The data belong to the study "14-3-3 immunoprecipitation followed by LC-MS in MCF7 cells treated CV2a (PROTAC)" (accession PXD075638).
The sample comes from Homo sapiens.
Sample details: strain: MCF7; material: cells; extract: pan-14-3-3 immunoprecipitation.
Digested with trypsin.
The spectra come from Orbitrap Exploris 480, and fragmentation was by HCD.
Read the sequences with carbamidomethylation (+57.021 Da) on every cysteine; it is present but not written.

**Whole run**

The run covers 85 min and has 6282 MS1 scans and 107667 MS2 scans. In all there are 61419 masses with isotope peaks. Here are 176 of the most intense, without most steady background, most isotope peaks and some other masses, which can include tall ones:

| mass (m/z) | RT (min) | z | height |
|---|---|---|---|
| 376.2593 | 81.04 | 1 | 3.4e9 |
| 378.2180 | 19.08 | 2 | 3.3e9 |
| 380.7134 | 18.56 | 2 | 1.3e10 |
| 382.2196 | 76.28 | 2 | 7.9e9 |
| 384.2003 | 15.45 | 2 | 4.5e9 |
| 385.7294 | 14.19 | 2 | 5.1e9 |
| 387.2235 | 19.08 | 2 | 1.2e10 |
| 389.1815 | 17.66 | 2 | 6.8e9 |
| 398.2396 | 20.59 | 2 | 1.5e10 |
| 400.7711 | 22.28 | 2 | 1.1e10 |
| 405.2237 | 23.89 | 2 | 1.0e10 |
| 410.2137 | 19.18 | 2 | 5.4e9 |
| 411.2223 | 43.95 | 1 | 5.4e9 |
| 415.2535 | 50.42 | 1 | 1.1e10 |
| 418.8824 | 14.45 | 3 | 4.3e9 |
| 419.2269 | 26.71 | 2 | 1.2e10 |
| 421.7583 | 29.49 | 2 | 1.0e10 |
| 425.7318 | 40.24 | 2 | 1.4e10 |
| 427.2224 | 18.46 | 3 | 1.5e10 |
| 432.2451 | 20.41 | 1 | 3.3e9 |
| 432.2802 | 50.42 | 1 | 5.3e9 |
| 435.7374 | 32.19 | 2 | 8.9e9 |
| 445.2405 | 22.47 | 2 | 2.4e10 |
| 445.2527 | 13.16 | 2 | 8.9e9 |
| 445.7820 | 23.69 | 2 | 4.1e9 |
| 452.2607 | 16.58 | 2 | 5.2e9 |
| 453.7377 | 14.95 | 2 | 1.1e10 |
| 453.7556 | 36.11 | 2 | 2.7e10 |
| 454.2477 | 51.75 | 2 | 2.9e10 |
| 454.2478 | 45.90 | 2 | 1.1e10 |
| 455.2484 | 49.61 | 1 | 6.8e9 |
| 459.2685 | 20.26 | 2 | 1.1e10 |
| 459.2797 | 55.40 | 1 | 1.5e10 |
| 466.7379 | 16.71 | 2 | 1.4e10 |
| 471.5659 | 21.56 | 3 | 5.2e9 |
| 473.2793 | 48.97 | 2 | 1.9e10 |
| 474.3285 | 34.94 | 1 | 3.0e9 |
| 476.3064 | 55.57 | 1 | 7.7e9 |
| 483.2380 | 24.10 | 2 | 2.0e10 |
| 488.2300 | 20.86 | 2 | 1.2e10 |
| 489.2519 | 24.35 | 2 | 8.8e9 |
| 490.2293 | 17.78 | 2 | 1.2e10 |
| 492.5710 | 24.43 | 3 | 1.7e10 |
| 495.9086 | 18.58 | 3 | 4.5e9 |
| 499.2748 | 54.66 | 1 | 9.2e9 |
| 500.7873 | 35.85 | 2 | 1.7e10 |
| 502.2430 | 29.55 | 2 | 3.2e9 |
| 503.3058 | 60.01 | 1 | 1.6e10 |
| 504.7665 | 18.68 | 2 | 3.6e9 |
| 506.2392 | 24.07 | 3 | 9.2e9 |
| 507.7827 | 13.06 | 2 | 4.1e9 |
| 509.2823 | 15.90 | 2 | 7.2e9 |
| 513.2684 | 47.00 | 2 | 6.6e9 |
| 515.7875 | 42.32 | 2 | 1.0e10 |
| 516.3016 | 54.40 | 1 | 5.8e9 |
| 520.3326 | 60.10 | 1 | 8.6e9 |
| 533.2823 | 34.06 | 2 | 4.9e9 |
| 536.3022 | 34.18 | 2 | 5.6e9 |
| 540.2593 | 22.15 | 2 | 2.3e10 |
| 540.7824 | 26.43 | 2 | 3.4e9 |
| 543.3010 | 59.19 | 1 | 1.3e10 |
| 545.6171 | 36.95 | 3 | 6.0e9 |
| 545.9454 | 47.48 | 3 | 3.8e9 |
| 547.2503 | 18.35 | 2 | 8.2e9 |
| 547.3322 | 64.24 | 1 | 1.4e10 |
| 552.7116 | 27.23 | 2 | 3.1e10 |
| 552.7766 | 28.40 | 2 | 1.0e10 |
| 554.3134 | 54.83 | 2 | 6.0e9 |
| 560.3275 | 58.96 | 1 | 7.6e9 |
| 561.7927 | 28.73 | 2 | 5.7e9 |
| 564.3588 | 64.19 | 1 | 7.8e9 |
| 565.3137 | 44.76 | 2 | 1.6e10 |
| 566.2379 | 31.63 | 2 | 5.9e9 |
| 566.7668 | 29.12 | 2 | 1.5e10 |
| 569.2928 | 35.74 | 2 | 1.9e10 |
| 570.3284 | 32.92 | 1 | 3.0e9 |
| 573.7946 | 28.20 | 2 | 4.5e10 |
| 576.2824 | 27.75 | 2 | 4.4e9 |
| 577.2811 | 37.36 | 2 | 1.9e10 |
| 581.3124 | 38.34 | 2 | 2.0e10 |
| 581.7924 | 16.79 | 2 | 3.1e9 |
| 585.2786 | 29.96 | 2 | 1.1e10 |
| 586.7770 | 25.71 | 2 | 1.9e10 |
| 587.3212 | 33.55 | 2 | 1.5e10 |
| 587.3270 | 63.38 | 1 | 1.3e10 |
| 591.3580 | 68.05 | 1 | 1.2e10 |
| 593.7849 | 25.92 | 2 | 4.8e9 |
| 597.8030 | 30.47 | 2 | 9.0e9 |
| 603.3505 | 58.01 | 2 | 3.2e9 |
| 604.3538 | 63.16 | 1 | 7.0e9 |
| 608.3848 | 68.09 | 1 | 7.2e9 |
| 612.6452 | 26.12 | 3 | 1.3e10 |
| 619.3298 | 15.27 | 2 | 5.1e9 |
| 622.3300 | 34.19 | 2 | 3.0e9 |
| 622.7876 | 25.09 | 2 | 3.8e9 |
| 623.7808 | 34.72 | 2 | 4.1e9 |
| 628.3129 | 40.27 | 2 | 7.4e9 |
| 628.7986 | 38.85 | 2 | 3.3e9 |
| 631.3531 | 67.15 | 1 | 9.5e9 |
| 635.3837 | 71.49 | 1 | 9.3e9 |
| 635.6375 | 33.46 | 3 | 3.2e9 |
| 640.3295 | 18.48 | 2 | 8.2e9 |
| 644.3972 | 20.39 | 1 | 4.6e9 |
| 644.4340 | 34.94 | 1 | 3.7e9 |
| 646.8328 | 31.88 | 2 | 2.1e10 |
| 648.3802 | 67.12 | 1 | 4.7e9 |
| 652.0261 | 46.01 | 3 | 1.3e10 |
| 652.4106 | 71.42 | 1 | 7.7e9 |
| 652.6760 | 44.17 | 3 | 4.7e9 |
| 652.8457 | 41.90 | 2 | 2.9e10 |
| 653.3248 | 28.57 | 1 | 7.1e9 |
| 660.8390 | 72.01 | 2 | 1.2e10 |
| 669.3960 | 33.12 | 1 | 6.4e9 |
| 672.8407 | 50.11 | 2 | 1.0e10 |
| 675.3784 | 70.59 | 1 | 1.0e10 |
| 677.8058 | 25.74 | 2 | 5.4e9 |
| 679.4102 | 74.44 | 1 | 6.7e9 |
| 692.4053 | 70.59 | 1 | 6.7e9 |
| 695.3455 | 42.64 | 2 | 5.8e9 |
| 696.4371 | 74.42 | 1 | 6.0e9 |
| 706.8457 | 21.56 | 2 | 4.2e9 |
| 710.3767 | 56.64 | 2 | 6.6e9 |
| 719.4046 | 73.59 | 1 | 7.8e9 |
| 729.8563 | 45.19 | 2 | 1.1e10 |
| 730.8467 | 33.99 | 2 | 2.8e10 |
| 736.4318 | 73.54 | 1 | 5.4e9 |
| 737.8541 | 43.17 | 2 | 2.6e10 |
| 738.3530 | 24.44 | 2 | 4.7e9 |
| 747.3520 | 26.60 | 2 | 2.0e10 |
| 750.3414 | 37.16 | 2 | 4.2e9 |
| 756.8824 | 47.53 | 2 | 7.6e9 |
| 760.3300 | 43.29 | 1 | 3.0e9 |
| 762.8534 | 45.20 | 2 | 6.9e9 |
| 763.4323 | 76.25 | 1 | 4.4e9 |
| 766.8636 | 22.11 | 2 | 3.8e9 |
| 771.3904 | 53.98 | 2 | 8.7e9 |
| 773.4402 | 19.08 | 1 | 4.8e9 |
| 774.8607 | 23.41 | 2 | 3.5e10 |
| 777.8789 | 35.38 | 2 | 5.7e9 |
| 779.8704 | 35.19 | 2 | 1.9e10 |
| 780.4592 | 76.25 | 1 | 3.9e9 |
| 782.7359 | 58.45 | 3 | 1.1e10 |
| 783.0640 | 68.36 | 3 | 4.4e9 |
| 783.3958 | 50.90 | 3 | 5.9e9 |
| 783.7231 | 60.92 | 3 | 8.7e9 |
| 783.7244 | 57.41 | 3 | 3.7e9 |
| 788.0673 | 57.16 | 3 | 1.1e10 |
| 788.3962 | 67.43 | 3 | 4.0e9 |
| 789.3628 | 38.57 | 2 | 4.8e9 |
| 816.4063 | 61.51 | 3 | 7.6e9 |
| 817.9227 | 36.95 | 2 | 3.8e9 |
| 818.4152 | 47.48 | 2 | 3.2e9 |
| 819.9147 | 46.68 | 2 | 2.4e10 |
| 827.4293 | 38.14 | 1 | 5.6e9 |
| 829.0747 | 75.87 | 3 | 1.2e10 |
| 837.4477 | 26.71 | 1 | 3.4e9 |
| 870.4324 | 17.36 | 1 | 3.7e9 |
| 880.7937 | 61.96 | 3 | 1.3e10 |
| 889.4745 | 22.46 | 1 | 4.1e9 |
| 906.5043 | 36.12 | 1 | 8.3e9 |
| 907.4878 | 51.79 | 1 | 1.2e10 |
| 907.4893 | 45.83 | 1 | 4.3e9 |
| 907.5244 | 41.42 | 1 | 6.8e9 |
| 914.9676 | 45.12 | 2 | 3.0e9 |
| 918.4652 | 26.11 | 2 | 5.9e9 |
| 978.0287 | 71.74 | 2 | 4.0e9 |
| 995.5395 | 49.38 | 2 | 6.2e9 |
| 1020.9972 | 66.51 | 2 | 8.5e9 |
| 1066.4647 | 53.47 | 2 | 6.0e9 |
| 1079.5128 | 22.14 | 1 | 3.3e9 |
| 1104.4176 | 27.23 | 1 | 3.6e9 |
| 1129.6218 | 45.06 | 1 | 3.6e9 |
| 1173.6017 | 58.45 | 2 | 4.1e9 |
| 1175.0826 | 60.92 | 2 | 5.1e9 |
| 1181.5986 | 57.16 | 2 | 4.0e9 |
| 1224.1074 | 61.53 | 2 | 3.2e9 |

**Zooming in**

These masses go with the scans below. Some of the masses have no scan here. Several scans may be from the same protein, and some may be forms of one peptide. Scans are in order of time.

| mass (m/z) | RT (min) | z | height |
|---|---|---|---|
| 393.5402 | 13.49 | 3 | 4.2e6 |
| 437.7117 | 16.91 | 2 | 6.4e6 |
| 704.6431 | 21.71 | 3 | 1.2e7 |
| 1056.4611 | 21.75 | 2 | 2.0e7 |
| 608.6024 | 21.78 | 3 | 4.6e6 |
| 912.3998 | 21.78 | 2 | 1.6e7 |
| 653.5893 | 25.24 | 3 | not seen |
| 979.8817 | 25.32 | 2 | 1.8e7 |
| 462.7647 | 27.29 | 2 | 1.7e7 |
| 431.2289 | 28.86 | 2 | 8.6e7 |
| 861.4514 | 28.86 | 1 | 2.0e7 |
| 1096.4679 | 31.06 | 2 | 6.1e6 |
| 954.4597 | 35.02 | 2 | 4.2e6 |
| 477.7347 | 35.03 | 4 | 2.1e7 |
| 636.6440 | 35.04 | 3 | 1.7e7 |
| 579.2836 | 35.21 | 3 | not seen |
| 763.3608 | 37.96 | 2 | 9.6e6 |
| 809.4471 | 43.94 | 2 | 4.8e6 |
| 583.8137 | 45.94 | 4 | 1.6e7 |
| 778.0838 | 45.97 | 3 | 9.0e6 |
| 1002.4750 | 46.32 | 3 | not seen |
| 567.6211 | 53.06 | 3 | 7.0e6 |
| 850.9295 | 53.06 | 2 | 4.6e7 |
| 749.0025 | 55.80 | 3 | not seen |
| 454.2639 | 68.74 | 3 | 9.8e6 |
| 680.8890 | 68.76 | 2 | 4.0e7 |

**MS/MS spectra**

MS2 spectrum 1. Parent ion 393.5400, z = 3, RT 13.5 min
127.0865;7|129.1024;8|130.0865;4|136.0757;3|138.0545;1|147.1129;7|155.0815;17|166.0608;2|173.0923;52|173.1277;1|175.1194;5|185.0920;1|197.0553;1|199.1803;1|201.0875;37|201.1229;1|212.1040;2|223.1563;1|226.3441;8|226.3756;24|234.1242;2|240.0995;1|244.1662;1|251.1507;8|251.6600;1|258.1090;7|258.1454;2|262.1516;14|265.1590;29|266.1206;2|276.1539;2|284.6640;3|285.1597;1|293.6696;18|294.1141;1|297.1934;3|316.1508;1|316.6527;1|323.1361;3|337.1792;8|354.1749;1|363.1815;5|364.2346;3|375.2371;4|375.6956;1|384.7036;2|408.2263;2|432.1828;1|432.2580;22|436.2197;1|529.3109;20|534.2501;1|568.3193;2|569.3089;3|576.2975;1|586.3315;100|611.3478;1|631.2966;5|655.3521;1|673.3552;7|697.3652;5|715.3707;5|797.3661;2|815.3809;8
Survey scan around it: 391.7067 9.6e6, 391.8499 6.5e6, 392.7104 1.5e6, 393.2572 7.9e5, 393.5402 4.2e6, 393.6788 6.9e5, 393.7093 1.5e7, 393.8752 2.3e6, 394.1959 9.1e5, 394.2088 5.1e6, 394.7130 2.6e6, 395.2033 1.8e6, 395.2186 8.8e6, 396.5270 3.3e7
Possible identities:
#1 LLHPSPEEEK (0.80)
Source protein: Small ribosomal subunit protein eS27 (RPS27, P42677), if the peptide is right
Fragment annotation: 815.3809 (y7); 129.1024 (y1-H2O); 147.1129 (y1); 631.2966 (y5); 130.0865 (y1-NH3); 364.2346 (b3); 276.1539 (y2); 258.1454 (y2-H2O); 797.3661 (y7-H2O); 199.1803 (a2); 316.1508 (y5^2+)

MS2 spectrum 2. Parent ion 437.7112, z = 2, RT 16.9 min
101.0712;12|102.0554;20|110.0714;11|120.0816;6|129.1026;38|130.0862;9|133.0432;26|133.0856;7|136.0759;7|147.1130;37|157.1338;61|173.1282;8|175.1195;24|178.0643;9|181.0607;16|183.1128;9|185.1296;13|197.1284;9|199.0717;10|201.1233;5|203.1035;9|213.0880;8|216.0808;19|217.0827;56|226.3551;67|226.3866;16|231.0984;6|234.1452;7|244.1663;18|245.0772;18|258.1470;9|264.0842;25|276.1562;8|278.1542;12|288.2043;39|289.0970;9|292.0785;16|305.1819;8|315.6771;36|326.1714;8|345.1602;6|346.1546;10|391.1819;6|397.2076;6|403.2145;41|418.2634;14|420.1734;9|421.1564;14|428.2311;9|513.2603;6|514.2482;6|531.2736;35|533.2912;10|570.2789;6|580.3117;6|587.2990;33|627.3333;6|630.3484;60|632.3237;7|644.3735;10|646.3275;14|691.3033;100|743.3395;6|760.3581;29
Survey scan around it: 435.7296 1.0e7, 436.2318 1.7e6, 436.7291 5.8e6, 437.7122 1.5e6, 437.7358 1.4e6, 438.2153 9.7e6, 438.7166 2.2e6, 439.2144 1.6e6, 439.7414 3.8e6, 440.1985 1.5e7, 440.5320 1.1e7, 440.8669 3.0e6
Possible identities:
#1 DEPDIASK (0.99)
Source protein: Protein ITPRID2 (ITPRID2, P28290)
Fragment annotation: 630.3484 (y6); 217.0827 (a2); 129.1026 (y1-H2O); 147.1130 (y1); 315.6771 (y6^2+); 102.0554 (imm E); 245.0772 (b2); 418.2634 (y4); 533.2912 (y5); 258.1470 (y5-H2O^2+); 130.0862 (y1-NH3); 305.1819 (y3); 326.1714 (internal PDI); 234.1452 (y2); 397.2076 (internal PDIA); 201.1233 (y4-NH3^2+)

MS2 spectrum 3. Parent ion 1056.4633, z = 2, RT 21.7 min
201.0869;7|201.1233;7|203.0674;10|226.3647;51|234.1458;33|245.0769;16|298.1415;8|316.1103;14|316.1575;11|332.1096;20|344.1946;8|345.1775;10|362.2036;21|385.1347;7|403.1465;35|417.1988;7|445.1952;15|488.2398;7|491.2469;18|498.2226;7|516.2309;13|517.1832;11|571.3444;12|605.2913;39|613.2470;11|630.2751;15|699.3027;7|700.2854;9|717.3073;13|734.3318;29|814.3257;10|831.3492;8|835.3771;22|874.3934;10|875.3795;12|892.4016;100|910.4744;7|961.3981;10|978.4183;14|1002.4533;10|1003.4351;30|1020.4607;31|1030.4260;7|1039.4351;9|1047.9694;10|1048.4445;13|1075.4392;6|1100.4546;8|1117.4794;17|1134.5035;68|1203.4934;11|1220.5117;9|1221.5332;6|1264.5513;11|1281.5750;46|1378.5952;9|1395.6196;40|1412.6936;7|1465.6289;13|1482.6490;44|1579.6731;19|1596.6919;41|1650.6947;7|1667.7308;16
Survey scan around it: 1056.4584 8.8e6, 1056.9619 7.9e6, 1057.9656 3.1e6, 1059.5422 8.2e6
Possible identities:
#1 ISDEANSNFNQGTENEQSK (0.99)
Source protein: Protein ITPRID2 (ITPRID2, P28290)
Fragment annotation: 892.4016 (y8); 1134.5035 (y10); 1281.5750 (y11); 1482.6490 (y13); 1596.6919 (y14); 1395.6196 (y12); 605.2913 (y5); 403.1465 (internal SDEA); 234.1458 (y2); 1020.4607 (y9); 1003.4351 (y9-NH3); 734.3318 (y6); 835.3771 (y7); 362.2036 (y3); 332.1096 (internal SDE); 1579.6731 (y14-NH3); 491.2469 (y4); 1117.4794 (y10-NH3); 245.0769 (internal DE); 1667.7308 (y15); 445.1952 (b4); 630.2751 (b6); 978.4183 (b9); 516.2309 (b5); 1465.6289 (y13-NH3); 717.3073 (b7); 875.3795 (y8-NH3); 613.2470 (b6-NH3); 1203.4934 (b11-NH3); 1264.5513 (y11-NH3); 345.1775 (y3-NH3); 814.3257 (b8-NH3); 961.3981 (b9-NH3); 874.3934 (y8-H2O); 203.0674 (internal SD); 1002.4533 (y9-H2O); 1378.5952 (b13); 700.2854 (b7-NH3); 1220.5117 (b11); 298.1415 (b3-H2O); 831.3492 (b8); 344.1946 (y3-H2O); 417.1988 (a4); 488.2398 (a5); 699.3027 (b7-H2O); 498.2226 (b5-H2O); 201.1233 (b2); 201.0869 (internal EA); 1650.6947 (y15-NH3); 1075.4392 (b10-NH3)

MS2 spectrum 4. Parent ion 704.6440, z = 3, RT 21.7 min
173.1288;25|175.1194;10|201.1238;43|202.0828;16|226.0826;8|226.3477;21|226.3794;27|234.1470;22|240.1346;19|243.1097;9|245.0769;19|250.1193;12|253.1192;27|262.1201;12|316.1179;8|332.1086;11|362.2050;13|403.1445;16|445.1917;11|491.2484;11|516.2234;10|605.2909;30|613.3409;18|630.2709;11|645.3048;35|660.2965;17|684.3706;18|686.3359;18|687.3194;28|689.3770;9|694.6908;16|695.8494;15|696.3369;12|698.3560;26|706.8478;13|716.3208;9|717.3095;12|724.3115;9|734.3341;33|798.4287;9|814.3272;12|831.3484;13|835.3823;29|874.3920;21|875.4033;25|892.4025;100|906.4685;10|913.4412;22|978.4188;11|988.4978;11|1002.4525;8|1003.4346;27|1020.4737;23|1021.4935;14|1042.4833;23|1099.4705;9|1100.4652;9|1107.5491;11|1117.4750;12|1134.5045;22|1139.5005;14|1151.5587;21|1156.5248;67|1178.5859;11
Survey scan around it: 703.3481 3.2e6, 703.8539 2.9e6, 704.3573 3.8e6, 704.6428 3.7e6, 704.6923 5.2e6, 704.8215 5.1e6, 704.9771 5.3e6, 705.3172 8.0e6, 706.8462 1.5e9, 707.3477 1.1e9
Same neutral mass as scan 3, at another charge and at about the same time. Shared peaks include that scan's y3, y4, y5, y6, y7, y8, y9 and y10.
Possible identities:
#1 ISDEANSNFNQGTENEQSK (0.99)
Source protein: Protein ITPRID2 (ITPRID2, P28290)
Fragment annotation: 892.4025 (y8); 201.1238 (b2); 734.3341 (y6); 605.2909 (y5); 835.3823 (y7); 1003.4346 (y9-NH3); 173.1288 (a2); 1020.4737 (y9); 1134.5045 (y10); 234.1470 (y2); 874.3920 (y8-H2O); 245.0769 (internal DE); 202.0828 (internal NS); 403.1445 (internal SDEA); 831.3484 (b8); 362.2050 (y3); 717.3095 (b7); 1117.4750 (y10-NH3); 262.1201 (internal NF); 814.3272 (b8-NH3); 978.4188 (b9); 332.1086 (internal SDE); 491.2484 (y4); 445.1917 (b4); 630.2709 (b6); 243.1097 (internal NQ); 716.3208 (y6-H2O); 1002.4525 (y9-H2O)

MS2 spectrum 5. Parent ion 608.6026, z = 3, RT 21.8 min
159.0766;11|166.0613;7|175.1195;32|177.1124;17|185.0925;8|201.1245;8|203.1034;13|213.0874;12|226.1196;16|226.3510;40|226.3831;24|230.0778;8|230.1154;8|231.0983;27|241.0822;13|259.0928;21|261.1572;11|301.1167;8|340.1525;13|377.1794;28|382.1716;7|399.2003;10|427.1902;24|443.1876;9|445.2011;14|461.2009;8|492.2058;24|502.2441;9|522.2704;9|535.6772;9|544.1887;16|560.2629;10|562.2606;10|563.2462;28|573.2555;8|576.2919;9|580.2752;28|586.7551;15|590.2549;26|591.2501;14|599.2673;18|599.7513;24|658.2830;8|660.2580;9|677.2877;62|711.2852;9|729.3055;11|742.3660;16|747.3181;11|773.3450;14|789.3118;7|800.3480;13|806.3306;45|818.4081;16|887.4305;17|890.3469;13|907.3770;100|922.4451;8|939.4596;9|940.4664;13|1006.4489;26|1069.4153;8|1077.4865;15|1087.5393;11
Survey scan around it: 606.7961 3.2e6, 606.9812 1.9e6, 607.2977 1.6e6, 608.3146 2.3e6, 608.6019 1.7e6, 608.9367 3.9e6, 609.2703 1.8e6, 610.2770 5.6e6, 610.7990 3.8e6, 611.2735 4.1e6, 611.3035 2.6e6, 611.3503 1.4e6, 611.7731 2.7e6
Possible identities:
#1 EEVSGSSAAVTENADSDR (0.99)
Source protein: Protein ITPRID2 (ITPRID2, P28290)
Fragment annotation: 907.3770 (y8); 677.2877 (y6); 806.3306 (y7); 175.1195 (y1); 563.2462 (y5); 377.1794 (y3); 231.0983 (a2); 1006.4489 (y9); 492.2058 (y4); 259.0928 (b2); 1077.4865 (y10); 241.0822 (b2-H2O); 890.3469 (y8-NH3); 340.1525 (b3-H2O); 800.3480 (b9-H2O); 747.3181 (b8); 729.3055 (b8-H2O); 159.0766 (internal SA); 660.2580 (y6-NH3); 201.1245 (internal VT); 301.1167 (internal NAD); 230.1154 (internal SAA); 789.3118 (y7-NH3)

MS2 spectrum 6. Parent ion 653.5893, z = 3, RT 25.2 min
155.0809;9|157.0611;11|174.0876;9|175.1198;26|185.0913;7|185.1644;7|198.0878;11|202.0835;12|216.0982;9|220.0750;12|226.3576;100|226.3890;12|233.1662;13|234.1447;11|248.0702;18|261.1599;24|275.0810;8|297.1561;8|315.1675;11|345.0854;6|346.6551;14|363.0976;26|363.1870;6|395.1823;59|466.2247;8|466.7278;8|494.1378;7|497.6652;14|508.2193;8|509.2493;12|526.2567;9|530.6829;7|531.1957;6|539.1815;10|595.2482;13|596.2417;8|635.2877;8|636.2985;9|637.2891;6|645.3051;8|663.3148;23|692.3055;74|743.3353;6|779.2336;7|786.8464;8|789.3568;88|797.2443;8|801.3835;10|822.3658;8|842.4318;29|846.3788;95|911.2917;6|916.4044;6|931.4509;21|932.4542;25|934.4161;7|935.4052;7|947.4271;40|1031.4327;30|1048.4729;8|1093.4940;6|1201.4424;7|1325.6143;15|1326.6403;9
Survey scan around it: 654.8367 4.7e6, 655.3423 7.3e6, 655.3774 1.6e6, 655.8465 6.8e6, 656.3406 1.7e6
Possible identities:
#1 CSDMSSENTTGPPSSMDR (0.99)
Source protein: Protein ITPRID2 (ITPRID2, P28290)
Fragment annotation: 846.3788 (y8); 789.3568 (y7); 692.3055 (y6); 395.1823 (y7^2+); 947.4271 (y9); 175.1198 (y1); 363.0976 (b3); 248.0702 (b2); 346.6551 (y6^2+); 595.2482 (y5); 220.0750 (a2); 198.0878 (internal NT-H2O); 155.0809 (internal GP); 216.0982 (internal NT); 797.2443 (b7); 1048.4729 (y10); 508.2193 (y4); 185.0913 (internal PS); 779.2336 (b7-H2O); 494.1378 (b4); 345.0854 (b3-H2O); 911.2917 (b8)

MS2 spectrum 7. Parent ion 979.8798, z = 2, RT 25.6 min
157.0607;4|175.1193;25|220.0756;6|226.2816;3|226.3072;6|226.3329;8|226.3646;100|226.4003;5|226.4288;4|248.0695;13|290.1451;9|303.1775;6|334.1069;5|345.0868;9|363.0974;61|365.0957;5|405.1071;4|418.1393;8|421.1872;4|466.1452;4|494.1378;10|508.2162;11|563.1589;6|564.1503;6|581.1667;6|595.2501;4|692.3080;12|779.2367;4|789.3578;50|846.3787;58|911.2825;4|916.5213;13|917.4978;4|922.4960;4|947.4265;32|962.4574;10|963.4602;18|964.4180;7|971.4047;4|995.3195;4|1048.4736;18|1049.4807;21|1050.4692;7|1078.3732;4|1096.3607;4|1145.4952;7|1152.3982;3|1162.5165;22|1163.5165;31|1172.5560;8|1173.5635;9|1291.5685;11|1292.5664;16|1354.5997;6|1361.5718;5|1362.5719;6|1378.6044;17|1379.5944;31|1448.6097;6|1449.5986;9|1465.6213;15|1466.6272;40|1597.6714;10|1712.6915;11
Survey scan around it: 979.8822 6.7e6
Same neutral mass as scan 6, at another charge and at about the same time. Shared peaks include scan 6's y1, y4, y5, y6, y7, y8, y9 and y10.
Possible identities:
#1 CSDMSSENTTGPPSSMDR (0.99)
Source protein: Protein ITPRID2 (ITPRID2, P28290)
Fragment annotation: 363.0974 (b3); 846.3787 (y8); 789.3578 (y7); 947.4265 (y9); 175.1193 (y1); 1162.5165 (y11); 1049.4807 (y10 isotope); 1048.4736 (y10); 1378.6044 (y13); 1292.5664 (y12 isotope); 1465.6213 (y14); 248.0695 (b2); 692.3080 (y6); 1291.5685 (y12); 508.2162 (y4); 494.1378 (b4); 290.1451 (y2); 345.0868 (b3-H2O); 1145.4952 (y11-NH3); 1448.6097 (y14-NH3); 220.0756 (a2); 563.1589 (b5-H2O); 581.1667 (b5); 1362.5719 (y13-NH3 isotope); 334.1069 (internal SDM); 1361.5718 (y13-NH3); 1096.3607 (b10-NH3); 421.1872 (y3); 466.1452 (a4); 995.3195 (b9-NH3); 595.2501 (y5); 911.2825 (b8); 779.2367 (b7-H2O); 1152.3982 (b11-H2O)

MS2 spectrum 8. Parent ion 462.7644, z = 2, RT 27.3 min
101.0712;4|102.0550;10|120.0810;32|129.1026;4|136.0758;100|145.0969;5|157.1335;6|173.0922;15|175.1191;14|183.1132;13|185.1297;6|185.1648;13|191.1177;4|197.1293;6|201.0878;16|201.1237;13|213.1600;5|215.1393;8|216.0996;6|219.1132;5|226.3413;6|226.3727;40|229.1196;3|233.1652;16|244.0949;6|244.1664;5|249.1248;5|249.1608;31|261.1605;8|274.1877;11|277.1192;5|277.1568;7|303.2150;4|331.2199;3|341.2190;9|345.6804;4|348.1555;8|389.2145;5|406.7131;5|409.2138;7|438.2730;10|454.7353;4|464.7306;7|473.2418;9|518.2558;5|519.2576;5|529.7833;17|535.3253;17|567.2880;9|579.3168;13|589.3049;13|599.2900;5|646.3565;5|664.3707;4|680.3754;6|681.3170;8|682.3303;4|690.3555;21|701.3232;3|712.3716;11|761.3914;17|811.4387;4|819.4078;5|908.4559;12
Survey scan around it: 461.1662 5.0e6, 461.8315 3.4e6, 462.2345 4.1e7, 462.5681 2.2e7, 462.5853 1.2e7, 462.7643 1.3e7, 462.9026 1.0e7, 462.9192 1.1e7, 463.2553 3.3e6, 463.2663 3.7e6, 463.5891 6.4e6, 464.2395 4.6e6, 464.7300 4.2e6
Possible identities:
#1 IFEPPPPK (0.99)
Source protein: ATP-dependent RNA helicase DHX15 (DHX15, O43143)
Fragment annotation: 120.0810 (imm F); 535.3253 (y5); 233.1652 (a2); 102.0550 (imm E); 438.2730 (y4); 341.2190 (y3); 261.1605 (b2); 646.3565 (y6-H2O); 244.1664 (y2); 664.3707 (y6); 129.1026 (y1-H2O); 811.4387 (y7)
Looks chimeric with: YLAEFATGNDRK (3+), giving 277.1568 (b2); 303.2150 (y2); 589.3049 (y5); 690.3555 (y6); 761.3914 (y7); 908.4559 (y8)

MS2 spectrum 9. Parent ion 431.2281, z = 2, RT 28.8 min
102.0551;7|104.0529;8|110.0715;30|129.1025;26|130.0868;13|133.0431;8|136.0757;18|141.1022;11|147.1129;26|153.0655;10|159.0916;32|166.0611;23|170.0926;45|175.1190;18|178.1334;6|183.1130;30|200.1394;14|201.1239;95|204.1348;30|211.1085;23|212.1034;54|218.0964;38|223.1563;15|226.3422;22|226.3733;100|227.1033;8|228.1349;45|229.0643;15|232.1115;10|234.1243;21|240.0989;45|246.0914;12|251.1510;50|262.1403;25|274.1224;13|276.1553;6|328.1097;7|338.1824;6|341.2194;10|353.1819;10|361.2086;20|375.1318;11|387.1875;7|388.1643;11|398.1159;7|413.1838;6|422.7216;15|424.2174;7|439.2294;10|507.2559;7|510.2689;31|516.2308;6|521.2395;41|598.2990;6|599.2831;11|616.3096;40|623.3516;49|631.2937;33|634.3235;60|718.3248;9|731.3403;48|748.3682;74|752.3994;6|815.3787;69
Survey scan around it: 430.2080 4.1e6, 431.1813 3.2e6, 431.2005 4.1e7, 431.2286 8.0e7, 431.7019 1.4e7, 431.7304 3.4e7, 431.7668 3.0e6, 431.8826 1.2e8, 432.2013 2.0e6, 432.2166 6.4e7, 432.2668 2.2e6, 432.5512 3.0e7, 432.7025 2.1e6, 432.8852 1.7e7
Possible identities:
#1 LNLCVDK (0.99)
Source protein: Protein ITPRID2 (ITPRID2, P28290)
Fragment annotation: 748.3682 (y6); 634.3235 (y5); 731.3403 (y6-NH3); 228.1349 (b2); 521.2395 (y4); 616.3096 (y5-H2O); 147.1129 (y1); 129.1025 (y1-H2O); 262.1403 (y2); 211.1085 (b2-NH3); 361.2086 (y3); 200.1394 (a2); 130.0868 (y1-NH3); 388.1643 (internal NLC); 375.1318 (internal CVD); 341.2194 (b3); 133.0431 (imm C(cam))
Looks chimeric with: ASPPATYR (2+), giving 175.1190 (y1); 338.1824 (y2); 353.1819 (b4); 424.2174 (b5); 439.2294 (y3); 510.2689 (y4)

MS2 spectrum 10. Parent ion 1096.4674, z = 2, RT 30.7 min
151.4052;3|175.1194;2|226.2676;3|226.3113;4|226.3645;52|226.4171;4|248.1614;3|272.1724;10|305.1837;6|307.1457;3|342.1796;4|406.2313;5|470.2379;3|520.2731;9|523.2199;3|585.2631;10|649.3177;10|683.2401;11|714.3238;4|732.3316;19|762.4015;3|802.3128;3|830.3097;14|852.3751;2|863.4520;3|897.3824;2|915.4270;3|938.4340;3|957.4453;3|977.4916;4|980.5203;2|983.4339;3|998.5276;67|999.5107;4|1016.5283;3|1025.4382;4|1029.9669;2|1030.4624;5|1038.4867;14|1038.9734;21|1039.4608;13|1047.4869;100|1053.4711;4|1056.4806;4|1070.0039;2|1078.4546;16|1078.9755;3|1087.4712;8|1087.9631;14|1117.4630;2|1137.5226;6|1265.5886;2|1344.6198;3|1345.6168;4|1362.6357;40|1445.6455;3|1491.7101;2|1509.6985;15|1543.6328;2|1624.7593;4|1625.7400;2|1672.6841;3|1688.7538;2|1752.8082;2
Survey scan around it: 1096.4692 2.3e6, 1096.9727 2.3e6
Possible identities:
#1 KSGS[+79.9663]QDFPQCNTIENTGTK (0.50)
#2 KS[+79.9663]GSQDFPQCNTIENTGTK (0.45)
The doubt is over which residue is modified.
Source protein: Protein ITPRID2 (ITPRID2, P28290)
Fragment annotation for the first candidate: 1047.4869 (precursor-H3PO4^2+); 1362.6357 (y12); 732.3316 (b7-H3PO4); 1509.6985 (y13); 830.3097 (b7); 1087.9631 (precursor-NH3^2+); 683.2401 (b6); 649.3177 (y6); 585.2631 (b6-H3PO4); 520.2731 (y5); 1087.4712 (precursor-H2O^2+); 305.1837 (y3); 1137.5226 (y10); 406.2313 (y4); 1345.6168 (y12-NH3); 342.1796 (b4-H3PO4); 977.4916 (y9); 714.3238 (internal PQCNTI); 1344.6198 (y12-H2O); 762.4015 (y7); 1445.6455 (b13-H3PO4); 1672.6841 (b14); 983.4339 (y18-H3PO4^2+); 863.4520 (y8); 470.2379 (b5-H3PO4); 802.3128 (a7); 957.4453 (b9-H3PO4); 248.1614 (y2); 1752.8082 (y15); 1265.5886 (y11); 1688.7538 (b15-H3PO4); 1117.4630 (b10-H3PO4); 1491.7101 (y13-H2O); 1543.6328 (b13)

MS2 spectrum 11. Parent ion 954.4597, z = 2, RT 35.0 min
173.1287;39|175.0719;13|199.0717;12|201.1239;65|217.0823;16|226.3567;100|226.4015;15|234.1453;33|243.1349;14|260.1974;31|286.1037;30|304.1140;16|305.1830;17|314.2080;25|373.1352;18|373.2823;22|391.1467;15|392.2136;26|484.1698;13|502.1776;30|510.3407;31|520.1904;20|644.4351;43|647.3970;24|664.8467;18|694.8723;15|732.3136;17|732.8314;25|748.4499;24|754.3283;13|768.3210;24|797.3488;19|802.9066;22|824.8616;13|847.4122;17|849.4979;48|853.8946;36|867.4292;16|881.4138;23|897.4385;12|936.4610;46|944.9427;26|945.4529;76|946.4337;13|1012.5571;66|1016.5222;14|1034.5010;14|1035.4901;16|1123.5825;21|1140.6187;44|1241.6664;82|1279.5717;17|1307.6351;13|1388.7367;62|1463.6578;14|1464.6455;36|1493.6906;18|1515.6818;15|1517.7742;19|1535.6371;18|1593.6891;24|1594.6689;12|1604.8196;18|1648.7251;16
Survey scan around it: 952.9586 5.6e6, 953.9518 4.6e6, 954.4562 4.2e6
Possible identities:
#1 SSESEFTQYTTHHILK (0.99)
Source protein: Protein ITPRID2 (ITPRID2, P28290)
Fragment annotation: 1241.6664 (y10); 945.4529 (precursor-H2O^2+); 1012.5571 (y8); 1388.7367 (y11); 849.4979 (y7); 1140.6187 (y9); 260.1974 (y2); 510.3407 (y4); 286.1037 (b3-H2O); 502.1776 (b5-H2O); 647.3970 (y5); 768.3210 (b13^2+); 748.4499 (y6); 881.4138 (b15^2+); 373.2823 (y3); 802.9066 (y13^2+); 1123.5825 (y9-NH3); 520.1904 (b5); 1517.7742 (y12); 1535.6371 (b13); 373.1352 (b4-H2O); 1604.8196 (y13); 217.0823 (internal SE); 304.1140 (b3); 867.4292 (y14^2+); 1648.7251 (b14); 694.8723 (y11^2+); 391.1467 (b4); 175.0719 (b2); 824.8616 (b14^2+); 199.0717 (internal SE-H2O)

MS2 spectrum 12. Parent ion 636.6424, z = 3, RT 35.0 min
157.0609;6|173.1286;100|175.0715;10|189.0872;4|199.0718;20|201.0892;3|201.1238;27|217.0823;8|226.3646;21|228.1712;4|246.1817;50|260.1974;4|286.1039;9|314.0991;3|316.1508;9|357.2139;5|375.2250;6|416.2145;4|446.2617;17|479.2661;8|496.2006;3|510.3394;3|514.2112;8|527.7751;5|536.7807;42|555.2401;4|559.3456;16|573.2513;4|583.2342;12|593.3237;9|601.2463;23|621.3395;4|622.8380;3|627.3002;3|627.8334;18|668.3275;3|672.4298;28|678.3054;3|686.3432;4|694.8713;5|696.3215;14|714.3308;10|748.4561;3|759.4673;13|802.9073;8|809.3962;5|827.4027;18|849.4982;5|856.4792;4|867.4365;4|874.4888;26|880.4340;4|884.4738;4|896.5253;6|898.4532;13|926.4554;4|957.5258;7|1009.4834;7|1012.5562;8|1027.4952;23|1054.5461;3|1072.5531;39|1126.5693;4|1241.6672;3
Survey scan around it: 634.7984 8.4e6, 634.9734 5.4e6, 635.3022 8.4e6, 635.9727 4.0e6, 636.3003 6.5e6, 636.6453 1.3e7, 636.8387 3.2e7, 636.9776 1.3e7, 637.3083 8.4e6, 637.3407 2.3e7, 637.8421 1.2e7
Same neutral mass as scan 11, at another charge and at about the same time. Recurring here: scan 11's y4, y6, y7, y8, y10, y11^2+, y13^2+ and y14^2+.
Possible identities:
#1 SSESEFTQYTTHHILK (0.90)
Source protein: Protein ITPRID2 (ITPRID2, P28290)
Fragment annotation: 175.0715 (b2); 286.1039 (b3-H2O); 802.9073 (y13^2+); 1012.5562 (y8); 157.0609 (b2-H2O); 849.4982 (y7); 694.8713 (y11^2+); 867.4365 (y14^2+); 260.1974 (y2); 621.3395 (y10^2+); 510.3394 (y4); 1241.6672 (y10); 748.4561 (y6)

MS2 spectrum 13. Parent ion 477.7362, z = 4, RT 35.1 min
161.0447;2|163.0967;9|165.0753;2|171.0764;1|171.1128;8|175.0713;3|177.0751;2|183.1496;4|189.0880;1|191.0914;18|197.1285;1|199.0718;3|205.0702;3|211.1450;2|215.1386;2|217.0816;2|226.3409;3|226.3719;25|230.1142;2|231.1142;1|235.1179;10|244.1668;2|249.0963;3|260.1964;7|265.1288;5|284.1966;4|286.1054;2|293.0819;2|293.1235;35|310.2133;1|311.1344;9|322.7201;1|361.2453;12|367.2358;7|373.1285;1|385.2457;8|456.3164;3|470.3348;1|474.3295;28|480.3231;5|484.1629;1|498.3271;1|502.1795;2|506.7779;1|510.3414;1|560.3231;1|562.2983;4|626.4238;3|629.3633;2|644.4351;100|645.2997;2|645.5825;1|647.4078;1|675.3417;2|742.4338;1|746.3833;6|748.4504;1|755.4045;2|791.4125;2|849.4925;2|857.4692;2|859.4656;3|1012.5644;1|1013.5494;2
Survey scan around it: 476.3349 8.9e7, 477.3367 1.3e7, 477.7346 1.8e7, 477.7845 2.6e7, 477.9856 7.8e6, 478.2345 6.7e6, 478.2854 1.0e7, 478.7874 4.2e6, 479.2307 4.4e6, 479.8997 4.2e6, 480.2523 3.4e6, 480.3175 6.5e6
The same neutral mass as scan 12, in a different charge state and at about the same time. Recurring here: scan 12's b2, y2, y4, y6, y7 and y8.
Possible identities:
#1 SSESEFTQYTTHHILK (0.90)
Source protein: Protein ITPRID2 (ITPRID2, P28290)
Fragment annotation: 260.1964 (y2); 562.2983 (y9-NH3^2+); 175.0713 (b2); 502.1795 (b5-H2O); 286.1054 (b3-H2O); 849.4925 (y7); 510.3414 (y4); 506.7779 (y8^2+); 748.4504 (y6); 373.1285 (b4-H2O); 647.4078 (y5); 1012.5644 (y8)

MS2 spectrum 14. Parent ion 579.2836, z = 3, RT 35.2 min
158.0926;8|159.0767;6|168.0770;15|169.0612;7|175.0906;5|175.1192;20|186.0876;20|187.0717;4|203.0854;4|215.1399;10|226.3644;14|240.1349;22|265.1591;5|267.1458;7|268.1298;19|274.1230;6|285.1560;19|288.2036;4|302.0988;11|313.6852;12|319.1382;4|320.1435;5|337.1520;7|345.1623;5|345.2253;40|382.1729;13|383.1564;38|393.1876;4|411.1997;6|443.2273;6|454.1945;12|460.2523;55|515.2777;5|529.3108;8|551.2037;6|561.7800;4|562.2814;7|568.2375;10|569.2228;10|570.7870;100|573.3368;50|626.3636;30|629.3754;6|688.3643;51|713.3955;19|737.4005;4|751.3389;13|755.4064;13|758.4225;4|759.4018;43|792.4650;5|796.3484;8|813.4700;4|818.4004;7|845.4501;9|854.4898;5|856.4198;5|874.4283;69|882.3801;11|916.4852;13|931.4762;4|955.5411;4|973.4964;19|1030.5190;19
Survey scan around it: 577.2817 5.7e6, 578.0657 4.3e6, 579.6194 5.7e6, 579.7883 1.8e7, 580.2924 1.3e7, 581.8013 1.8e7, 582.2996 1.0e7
Possible identities:
#1 SHSVPENMVEPPLSGR (0.90)
Source protein: Pleckstrin homology domain-containing family G member 3 (PLEKHG3, A1L390)
Fragment annotation: 626.3636 (y6); 175.1192 (y1); 751.3389 (b7); 755.4064 (y7); 313.6852 (y6^2+); 882.3801 (b8); 158.0926 (y1-NH3); 529.3108 (y5); 411.1997 (b4); 265.1591 (y5^2+); 393.1876 (b4-H2O); 737.4005 (y7-H2O)

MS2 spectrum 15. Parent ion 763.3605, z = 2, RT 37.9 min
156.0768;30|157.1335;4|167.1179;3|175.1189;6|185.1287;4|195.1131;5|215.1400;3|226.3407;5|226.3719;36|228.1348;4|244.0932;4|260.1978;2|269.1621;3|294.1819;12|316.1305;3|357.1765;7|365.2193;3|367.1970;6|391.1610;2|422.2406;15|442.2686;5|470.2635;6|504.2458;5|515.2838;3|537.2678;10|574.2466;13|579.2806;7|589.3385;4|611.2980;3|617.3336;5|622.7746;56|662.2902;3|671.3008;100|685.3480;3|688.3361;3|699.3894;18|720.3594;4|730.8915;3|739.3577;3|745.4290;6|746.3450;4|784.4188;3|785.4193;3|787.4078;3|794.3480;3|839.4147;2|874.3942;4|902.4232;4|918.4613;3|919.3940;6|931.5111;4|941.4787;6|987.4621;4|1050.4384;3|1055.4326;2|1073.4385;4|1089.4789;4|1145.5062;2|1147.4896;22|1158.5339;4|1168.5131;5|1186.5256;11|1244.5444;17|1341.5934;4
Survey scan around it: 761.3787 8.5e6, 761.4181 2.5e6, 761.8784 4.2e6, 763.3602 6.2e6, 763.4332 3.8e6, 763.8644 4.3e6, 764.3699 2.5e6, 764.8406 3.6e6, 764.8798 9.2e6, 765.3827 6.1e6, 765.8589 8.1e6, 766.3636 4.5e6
Possible identities:
#1 LAPPPMSQSTCSLH (0.99)
Source protein: Protein ITPRID2 (ITPRID2, P28290)
Fragment annotation: 671.3008 (y12^2+); 622.7746 (y11^2+); 156.0768 (y1); 1147.4896 (y10); 1244.5444 (y11); 574.2466 (y10^2+); 919.3940 (y8); 195.1131 (internal PP); 185.1287 (b2); 157.1335 (a2); 1341.5934 (y12); 167.1179 (b2-H2O); 316.1305 (internal PMS); 1050.4384 (y9); 662.2902 (y12-H2O^2+); 269.1621 (y2)

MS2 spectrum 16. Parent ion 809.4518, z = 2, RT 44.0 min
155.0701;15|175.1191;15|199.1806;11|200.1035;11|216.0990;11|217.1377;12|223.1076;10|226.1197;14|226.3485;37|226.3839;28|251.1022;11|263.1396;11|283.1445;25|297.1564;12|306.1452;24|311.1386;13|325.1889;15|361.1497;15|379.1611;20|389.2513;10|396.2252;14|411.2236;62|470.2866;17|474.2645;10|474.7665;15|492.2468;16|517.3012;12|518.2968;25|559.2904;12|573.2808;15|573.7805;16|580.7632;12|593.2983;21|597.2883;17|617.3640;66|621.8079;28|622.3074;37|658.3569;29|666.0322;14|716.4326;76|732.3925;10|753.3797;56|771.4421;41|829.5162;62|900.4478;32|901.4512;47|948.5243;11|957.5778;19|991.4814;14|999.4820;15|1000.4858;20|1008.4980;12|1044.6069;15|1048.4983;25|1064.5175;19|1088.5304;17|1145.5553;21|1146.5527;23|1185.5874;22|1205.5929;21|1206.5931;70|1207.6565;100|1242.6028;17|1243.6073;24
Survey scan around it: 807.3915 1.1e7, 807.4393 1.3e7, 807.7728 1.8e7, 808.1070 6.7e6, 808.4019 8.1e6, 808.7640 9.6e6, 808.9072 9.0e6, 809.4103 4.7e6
Possible identities:
#1 QPGKYSQLVVETIR (0.99)
Source protein: Histone H1.10 (H1-10, Q92522)
Fragment annotation: 716.4326 (y6); 617.3640 (y5); 829.5162 (y7); 518.2968 (y4); 283.1445 (b3); 379.1611 (internal YSQ); 957.5778 (y8); 470.2866 (y8-H2O^2+); 492.2468 (internal YSQL); 175.1191 (y1); 1044.6069 (y9); 361.1497 (internal YSQ-H2O); 226.1197 (b2); 389.2513 (y3)

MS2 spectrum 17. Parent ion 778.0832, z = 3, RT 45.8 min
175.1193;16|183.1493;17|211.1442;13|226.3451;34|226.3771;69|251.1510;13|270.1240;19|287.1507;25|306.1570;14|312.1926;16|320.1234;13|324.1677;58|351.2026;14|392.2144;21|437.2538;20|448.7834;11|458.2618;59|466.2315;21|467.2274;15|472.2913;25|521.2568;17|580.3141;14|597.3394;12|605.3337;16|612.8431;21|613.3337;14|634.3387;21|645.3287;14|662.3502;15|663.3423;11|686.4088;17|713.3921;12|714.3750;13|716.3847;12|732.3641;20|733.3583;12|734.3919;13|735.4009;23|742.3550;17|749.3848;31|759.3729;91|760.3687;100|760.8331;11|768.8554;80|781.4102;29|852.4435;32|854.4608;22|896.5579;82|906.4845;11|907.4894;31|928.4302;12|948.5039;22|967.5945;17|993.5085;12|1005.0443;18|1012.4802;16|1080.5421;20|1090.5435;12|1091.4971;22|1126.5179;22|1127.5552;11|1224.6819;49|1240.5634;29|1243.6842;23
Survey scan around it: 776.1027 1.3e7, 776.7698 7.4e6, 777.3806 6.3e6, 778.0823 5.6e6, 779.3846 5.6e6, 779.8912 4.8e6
Possible identities:
#1 SVHISTPEKEPCAPLTIPSIR (0.90)
Source protein: Protein ITPRID2 (ITPRID2, P28290)
Fragment annotation: 896.5579 (y8); 324.1677 (b3); 1224.6819 (y11); 472.2913 (y4); 854.4608 (y15^2+); 948.5039 (y17^2+); 612.8431 (y11^2+); 437.2538 (b4); 1005.0443 (y18^2+); 967.5945 (y9); 175.1193 (y1); 312.1926 (internal PLT); 306.1570 (b3-H2O); 448.7834 (y8^2+)

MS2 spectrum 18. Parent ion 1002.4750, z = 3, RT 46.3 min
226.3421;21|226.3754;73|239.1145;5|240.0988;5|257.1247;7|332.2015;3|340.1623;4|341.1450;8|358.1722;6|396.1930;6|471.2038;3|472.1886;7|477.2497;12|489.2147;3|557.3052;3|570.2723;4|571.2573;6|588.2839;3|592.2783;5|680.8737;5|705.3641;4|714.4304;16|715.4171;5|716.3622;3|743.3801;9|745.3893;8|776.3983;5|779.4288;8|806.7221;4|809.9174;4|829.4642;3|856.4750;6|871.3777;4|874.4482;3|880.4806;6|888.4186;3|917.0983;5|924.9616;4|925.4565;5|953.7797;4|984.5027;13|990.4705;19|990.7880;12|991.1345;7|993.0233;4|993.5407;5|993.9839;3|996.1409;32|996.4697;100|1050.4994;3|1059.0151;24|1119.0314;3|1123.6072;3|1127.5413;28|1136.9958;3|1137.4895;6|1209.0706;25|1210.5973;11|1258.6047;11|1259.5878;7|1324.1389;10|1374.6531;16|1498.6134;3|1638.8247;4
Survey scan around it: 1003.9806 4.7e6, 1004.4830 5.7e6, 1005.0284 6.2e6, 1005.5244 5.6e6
Possible identities:
#1 QQTMVYHHMTEEERFEVDQLQGLR picked at isotope +1 (0.99)
Source protein: Protein ITPRID2 (ITPRID2, P28290)
Fragment annotation: 996.4697 (precursor-NH3^3+); 996.1409 (precursor-H2O^3+); 1127.5413 (y18^2+); 1209.0706 (y19^2+); 1059.0151 (y17^2+); 990.4705 (y16^2+); 1374.6531 (y22^2+); 714.4304 (y6); 1258.6047 (y20^2+); 1324.1389 (y21^2+); 745.3893 (y12^2+); 341.1450 (b3-NH3); 472.1886 (b4-NH3); 257.1247 (b2); 1137.4895 (b18-NH3^2+); 571.2573 (b5-NH3); 358.1722 (b3); 239.1145 (b2-H2O); 925.4565 (y15^2+ isotope); 240.0988 (b2-NH3); 680.8737 (y11^2+); 570.2723 (b5-H2O); 809.9174 (y13^2+); 924.9616 (y15^2+); 871.3777 (b7-NH3); 340.1623 (b3-H2O); 1136.9958 (b18-H2O^2+); 874.4482 (y14^2+); 471.2038 (b4-H2O); 489.2147 (b4); 1119.0314 (y18-NH3^2+); 888.4186 (b7); 588.2839 (b5); 1498.6134 (b12-NH3); 1050.4994 (y17-NH3^2+); 829.4642 (y7)

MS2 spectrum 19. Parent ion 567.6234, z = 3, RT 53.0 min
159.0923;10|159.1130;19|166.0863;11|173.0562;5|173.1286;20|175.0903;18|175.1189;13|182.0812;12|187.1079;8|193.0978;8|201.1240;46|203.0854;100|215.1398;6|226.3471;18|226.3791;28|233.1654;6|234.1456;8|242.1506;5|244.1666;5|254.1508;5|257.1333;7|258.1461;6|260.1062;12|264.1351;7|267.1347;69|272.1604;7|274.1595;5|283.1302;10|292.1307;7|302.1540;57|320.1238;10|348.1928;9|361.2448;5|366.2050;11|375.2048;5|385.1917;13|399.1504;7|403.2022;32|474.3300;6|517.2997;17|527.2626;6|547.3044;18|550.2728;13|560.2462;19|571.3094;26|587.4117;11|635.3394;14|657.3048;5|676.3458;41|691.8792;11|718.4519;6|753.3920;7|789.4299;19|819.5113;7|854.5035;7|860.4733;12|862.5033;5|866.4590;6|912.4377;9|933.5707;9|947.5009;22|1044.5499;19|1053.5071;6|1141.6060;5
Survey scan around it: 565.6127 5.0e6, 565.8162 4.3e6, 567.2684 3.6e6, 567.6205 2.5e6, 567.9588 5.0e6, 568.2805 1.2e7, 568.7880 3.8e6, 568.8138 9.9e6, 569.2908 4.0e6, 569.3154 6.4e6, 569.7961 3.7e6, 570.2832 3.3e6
Possible identities:
#1 VCSVNPPSAIEMQLR (0.99)
Source protein: Protein ITPRID2 (ITPRID2, P28290)
Fragment annotation: 676.3458 (y5); 571.3094 (y10^2+); 947.5009 (y8); 1044.5499 (y9); 789.4299 (y6); 560.2462 (b5); 547.3044 (y4); 175.1189 (y1); 260.1062 (b2); 860.4733 (y7); 912.4377 (b9); 272.1604 (internal SAI); 1141.6060 (y10); 274.1595 (y4^2+); 657.3048 (b6); 254.1508 (internal SAI-H2O)

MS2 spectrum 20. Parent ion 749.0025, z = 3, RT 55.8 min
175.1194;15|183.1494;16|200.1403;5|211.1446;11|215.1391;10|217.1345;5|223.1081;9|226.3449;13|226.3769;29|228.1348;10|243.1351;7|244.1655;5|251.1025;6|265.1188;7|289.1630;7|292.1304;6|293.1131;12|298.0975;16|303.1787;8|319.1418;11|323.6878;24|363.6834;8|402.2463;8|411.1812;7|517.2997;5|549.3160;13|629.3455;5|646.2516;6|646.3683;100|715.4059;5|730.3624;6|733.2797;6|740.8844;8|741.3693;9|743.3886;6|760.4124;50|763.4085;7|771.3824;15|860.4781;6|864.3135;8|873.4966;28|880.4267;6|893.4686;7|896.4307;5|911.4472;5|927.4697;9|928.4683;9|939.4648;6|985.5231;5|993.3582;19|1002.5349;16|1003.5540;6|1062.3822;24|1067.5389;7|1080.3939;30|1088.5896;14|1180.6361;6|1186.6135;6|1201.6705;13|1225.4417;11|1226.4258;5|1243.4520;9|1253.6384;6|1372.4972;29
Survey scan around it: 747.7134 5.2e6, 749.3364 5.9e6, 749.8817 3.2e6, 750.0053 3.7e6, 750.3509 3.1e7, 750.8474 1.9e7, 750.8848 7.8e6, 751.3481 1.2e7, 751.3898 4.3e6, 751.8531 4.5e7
Possible identities:
#1 YESHESMESYELNPFINR (0.99)
Source protein: Matrix Gla protein (MGP, P08493)
Fragment annotation: 646.3683 (y5); 760.4124 (y6); 1080.3939 (b9); 1372.4972 (b11); 873.4966 (y7); 1062.3822 (b9-H2O); 323.6878 (y5^2+); 993.3582 (b8); 1002.5349 (y8); 175.1194 (y1); 549.3160 (y4); 293.1131 (b2); 1225.4417 (b10-H2O); 215.1391 (internal EL-CO); 228.1348 (internal LN); 1243.4520 (b10); 223.1081 (internal SY-CO); 402.2463 (y3); 864.3135 (b7); 265.1188 (a2); 289.1630 (y2); 243.1351 (internal EL); 646.2516 (b5); 733.2797 (b6); 251.1025 (internal SY); 743.3886 (y6-NH3); 629.3455 (y5-NH3); 200.1403 (internal LN-CO)

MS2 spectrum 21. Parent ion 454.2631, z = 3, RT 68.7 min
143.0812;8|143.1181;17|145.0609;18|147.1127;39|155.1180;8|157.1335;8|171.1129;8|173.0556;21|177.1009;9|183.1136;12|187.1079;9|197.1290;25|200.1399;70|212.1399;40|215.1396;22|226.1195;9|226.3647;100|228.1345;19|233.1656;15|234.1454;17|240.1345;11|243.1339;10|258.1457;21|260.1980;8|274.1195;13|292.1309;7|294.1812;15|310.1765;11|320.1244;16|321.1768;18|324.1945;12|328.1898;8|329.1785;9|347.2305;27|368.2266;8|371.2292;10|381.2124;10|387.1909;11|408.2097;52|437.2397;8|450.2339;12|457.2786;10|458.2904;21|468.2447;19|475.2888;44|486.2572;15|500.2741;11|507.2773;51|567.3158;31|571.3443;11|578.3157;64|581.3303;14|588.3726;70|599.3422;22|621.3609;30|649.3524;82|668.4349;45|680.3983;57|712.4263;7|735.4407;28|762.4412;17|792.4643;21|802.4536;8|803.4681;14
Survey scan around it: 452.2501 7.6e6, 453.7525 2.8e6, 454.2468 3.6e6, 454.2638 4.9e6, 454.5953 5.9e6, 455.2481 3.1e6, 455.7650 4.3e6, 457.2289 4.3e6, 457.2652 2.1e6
Possible identities:
#1 EIVSGLLAAVSSSK (0.99)
Source protein: Protein ITPRID2 (ITPRID2, P28290)
Fragment annotation: 649.3524 (y7); 578.3157 (y6); 408.2097 (y4); 507.2773 (y5); 147.1127 (y1); 599.3422 (b6); 215.1396 (a2); 258.1457 (internal SGL); 468.2447 (b5-H2O); 321.1768 (y3); 762.4412 (y8); 234.1454 (y2); 486.2572 (b5); 581.3303 (b6-H2O); 324.1945 (b3-H2O); 571.3443 (a6); 240.1345 (internal SGL-H2O); 371.2292 (internal SGLL); 243.1339 (b2); 712.4263 (b7)
Looks chimeric with: NGFIQSLK (2+), giving 260.1980 (y2); 347.2305 (y3); 475.2888 (y4); 588.3726 (y5); 735.4407 (y6); 792.4643 (y7)

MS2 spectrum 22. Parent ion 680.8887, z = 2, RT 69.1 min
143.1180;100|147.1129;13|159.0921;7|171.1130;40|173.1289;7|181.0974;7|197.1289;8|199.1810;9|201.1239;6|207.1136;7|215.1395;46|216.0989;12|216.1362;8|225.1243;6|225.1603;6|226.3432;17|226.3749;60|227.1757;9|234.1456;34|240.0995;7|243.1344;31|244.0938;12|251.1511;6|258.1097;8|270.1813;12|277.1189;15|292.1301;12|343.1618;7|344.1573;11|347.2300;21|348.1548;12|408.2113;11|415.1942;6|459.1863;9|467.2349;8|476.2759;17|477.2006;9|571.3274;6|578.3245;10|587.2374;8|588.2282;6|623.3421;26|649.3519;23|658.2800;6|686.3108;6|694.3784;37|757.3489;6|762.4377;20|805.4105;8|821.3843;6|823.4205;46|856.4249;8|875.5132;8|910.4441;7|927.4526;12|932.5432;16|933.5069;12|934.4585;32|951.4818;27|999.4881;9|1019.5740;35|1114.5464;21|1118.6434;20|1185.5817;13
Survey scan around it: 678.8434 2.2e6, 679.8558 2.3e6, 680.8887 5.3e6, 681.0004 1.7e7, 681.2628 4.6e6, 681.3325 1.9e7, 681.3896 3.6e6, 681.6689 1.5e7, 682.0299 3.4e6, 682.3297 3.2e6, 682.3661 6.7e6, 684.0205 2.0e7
Same neutral mass as scan 21, in a different charge state and at about the same time. Shared peaks include scan 21's b2, y1, y2, y4, y7 and y8.
Possible identities:
#1 EIVSGLLAAVSSSK (0.99)
Source protein: Protein ITPRID2 (ITPRID2, P28290)
Fragment annotation: 215.1395 (a2); 1019.5740 (y11); 234.1456 (y2); 243.1344 (b2); 649.3519 (y7); 762.4377 (y8); 1118.6434 (y12); 932.5432 (y10); 147.1129 (y1); 408.2113 (y4); 875.5132 (y9); 216.1362 (y2-H2O); 225.1243 (b2-H2O)
Looks chimeric with: GIVDQSQQAYQEAFEISK (3+), giving 171.1130 (b2); 270.1813 (b3); 347.2300 (y3); 476.2759 (y4); 623.3421 (y5); 694.3784 (y6); 823.4205 (y7); 927.4526 (b9); 951.4818 (y8); 1114.5464 (y9); 1185.5817 (y10)

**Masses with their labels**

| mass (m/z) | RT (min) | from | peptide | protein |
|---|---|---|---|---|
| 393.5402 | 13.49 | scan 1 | LLHPSPEEEK (uncertain) | RPS27, if the peptide is right |
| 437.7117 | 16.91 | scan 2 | DEPDIASK | ITPRID2 |
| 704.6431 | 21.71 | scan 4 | ISDEANSNFNQGTENEQSK | ITPRID2 |
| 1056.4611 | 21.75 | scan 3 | ISDEANSNFNQGTENEQSK | ITPRID2 |
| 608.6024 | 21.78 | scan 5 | EEVSGSSAAVTENADSDR | ITPRID2 |
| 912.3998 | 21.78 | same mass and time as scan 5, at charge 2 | EEVSGSSAAVTENADSDR | ITPRID2 |
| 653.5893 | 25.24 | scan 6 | CSDMSSENTTGPPSSMDR | ITPRID2 |
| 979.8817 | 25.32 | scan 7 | CSDMSSENTTGPPSSMDR | ITPRID2 |
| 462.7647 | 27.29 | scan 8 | IFEPPPPK | DHX15 |
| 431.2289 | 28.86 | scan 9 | LNLCVDK | ITPRID2 |
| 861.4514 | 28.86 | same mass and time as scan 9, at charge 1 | LNLCVDK | ITPRID2 |
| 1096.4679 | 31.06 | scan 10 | KSGS[+79.9663]QDFPQCNTIENTGTK (site uncertain) | ITPRID2 |
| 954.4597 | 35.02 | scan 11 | SSESEFTQYTTHHILK | ITPRID2 |
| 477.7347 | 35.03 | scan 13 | SSESEFTQYTTHHILK | ITPRID2 |
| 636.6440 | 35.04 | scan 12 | SSESEFTQYTTHHILK | ITPRID2 |
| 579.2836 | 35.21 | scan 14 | SHSVPENMVEPPLSGR | PLEKHG3 |
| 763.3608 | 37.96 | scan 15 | LAPPPMSQSTCSLH | ITPRID2 |
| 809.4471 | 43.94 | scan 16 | QPGKYSQLVVETIR | H1-10 |
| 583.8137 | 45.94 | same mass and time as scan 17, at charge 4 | SVHISTPEKEPCAPLTIPSIR | ITPRID2 |
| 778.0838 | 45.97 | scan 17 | SVHISTPEKEPCAPLTIPSIR | ITPRID2 |
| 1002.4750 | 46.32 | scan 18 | QQTMVYHHMTEEERFEVDQLQGLR picked at isotope +1 | ITPRID2 |
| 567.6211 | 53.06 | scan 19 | VCSVNPPSAIEMQLR | ITPRID2 |
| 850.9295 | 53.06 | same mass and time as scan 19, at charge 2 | VCSVNPPSAIEMQLR | ITPRID2 |
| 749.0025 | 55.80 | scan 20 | YESHESMESYELNPFINR | MGP |
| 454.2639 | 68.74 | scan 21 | EIVSGLLAAVSSSK | ITPRID2 |
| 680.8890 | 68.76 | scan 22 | EIVSGLLAAVSSSK | ITPRID2 |

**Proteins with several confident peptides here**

- Scans 2, 3, 4, 5, 6, 7, 9, 10, 11, 12, 13, 15, 17, 18, 19, 21 and 22: 12 peptides of Protein ITPRID2 (ITPRID2, P28290). These scans cover residues 192-199, 302-308, 361-397, 437-457, 590-608, 649-664, 673-690, 834-847, 900-914, 985-1008 and 1237-1250 of its 1259 residues.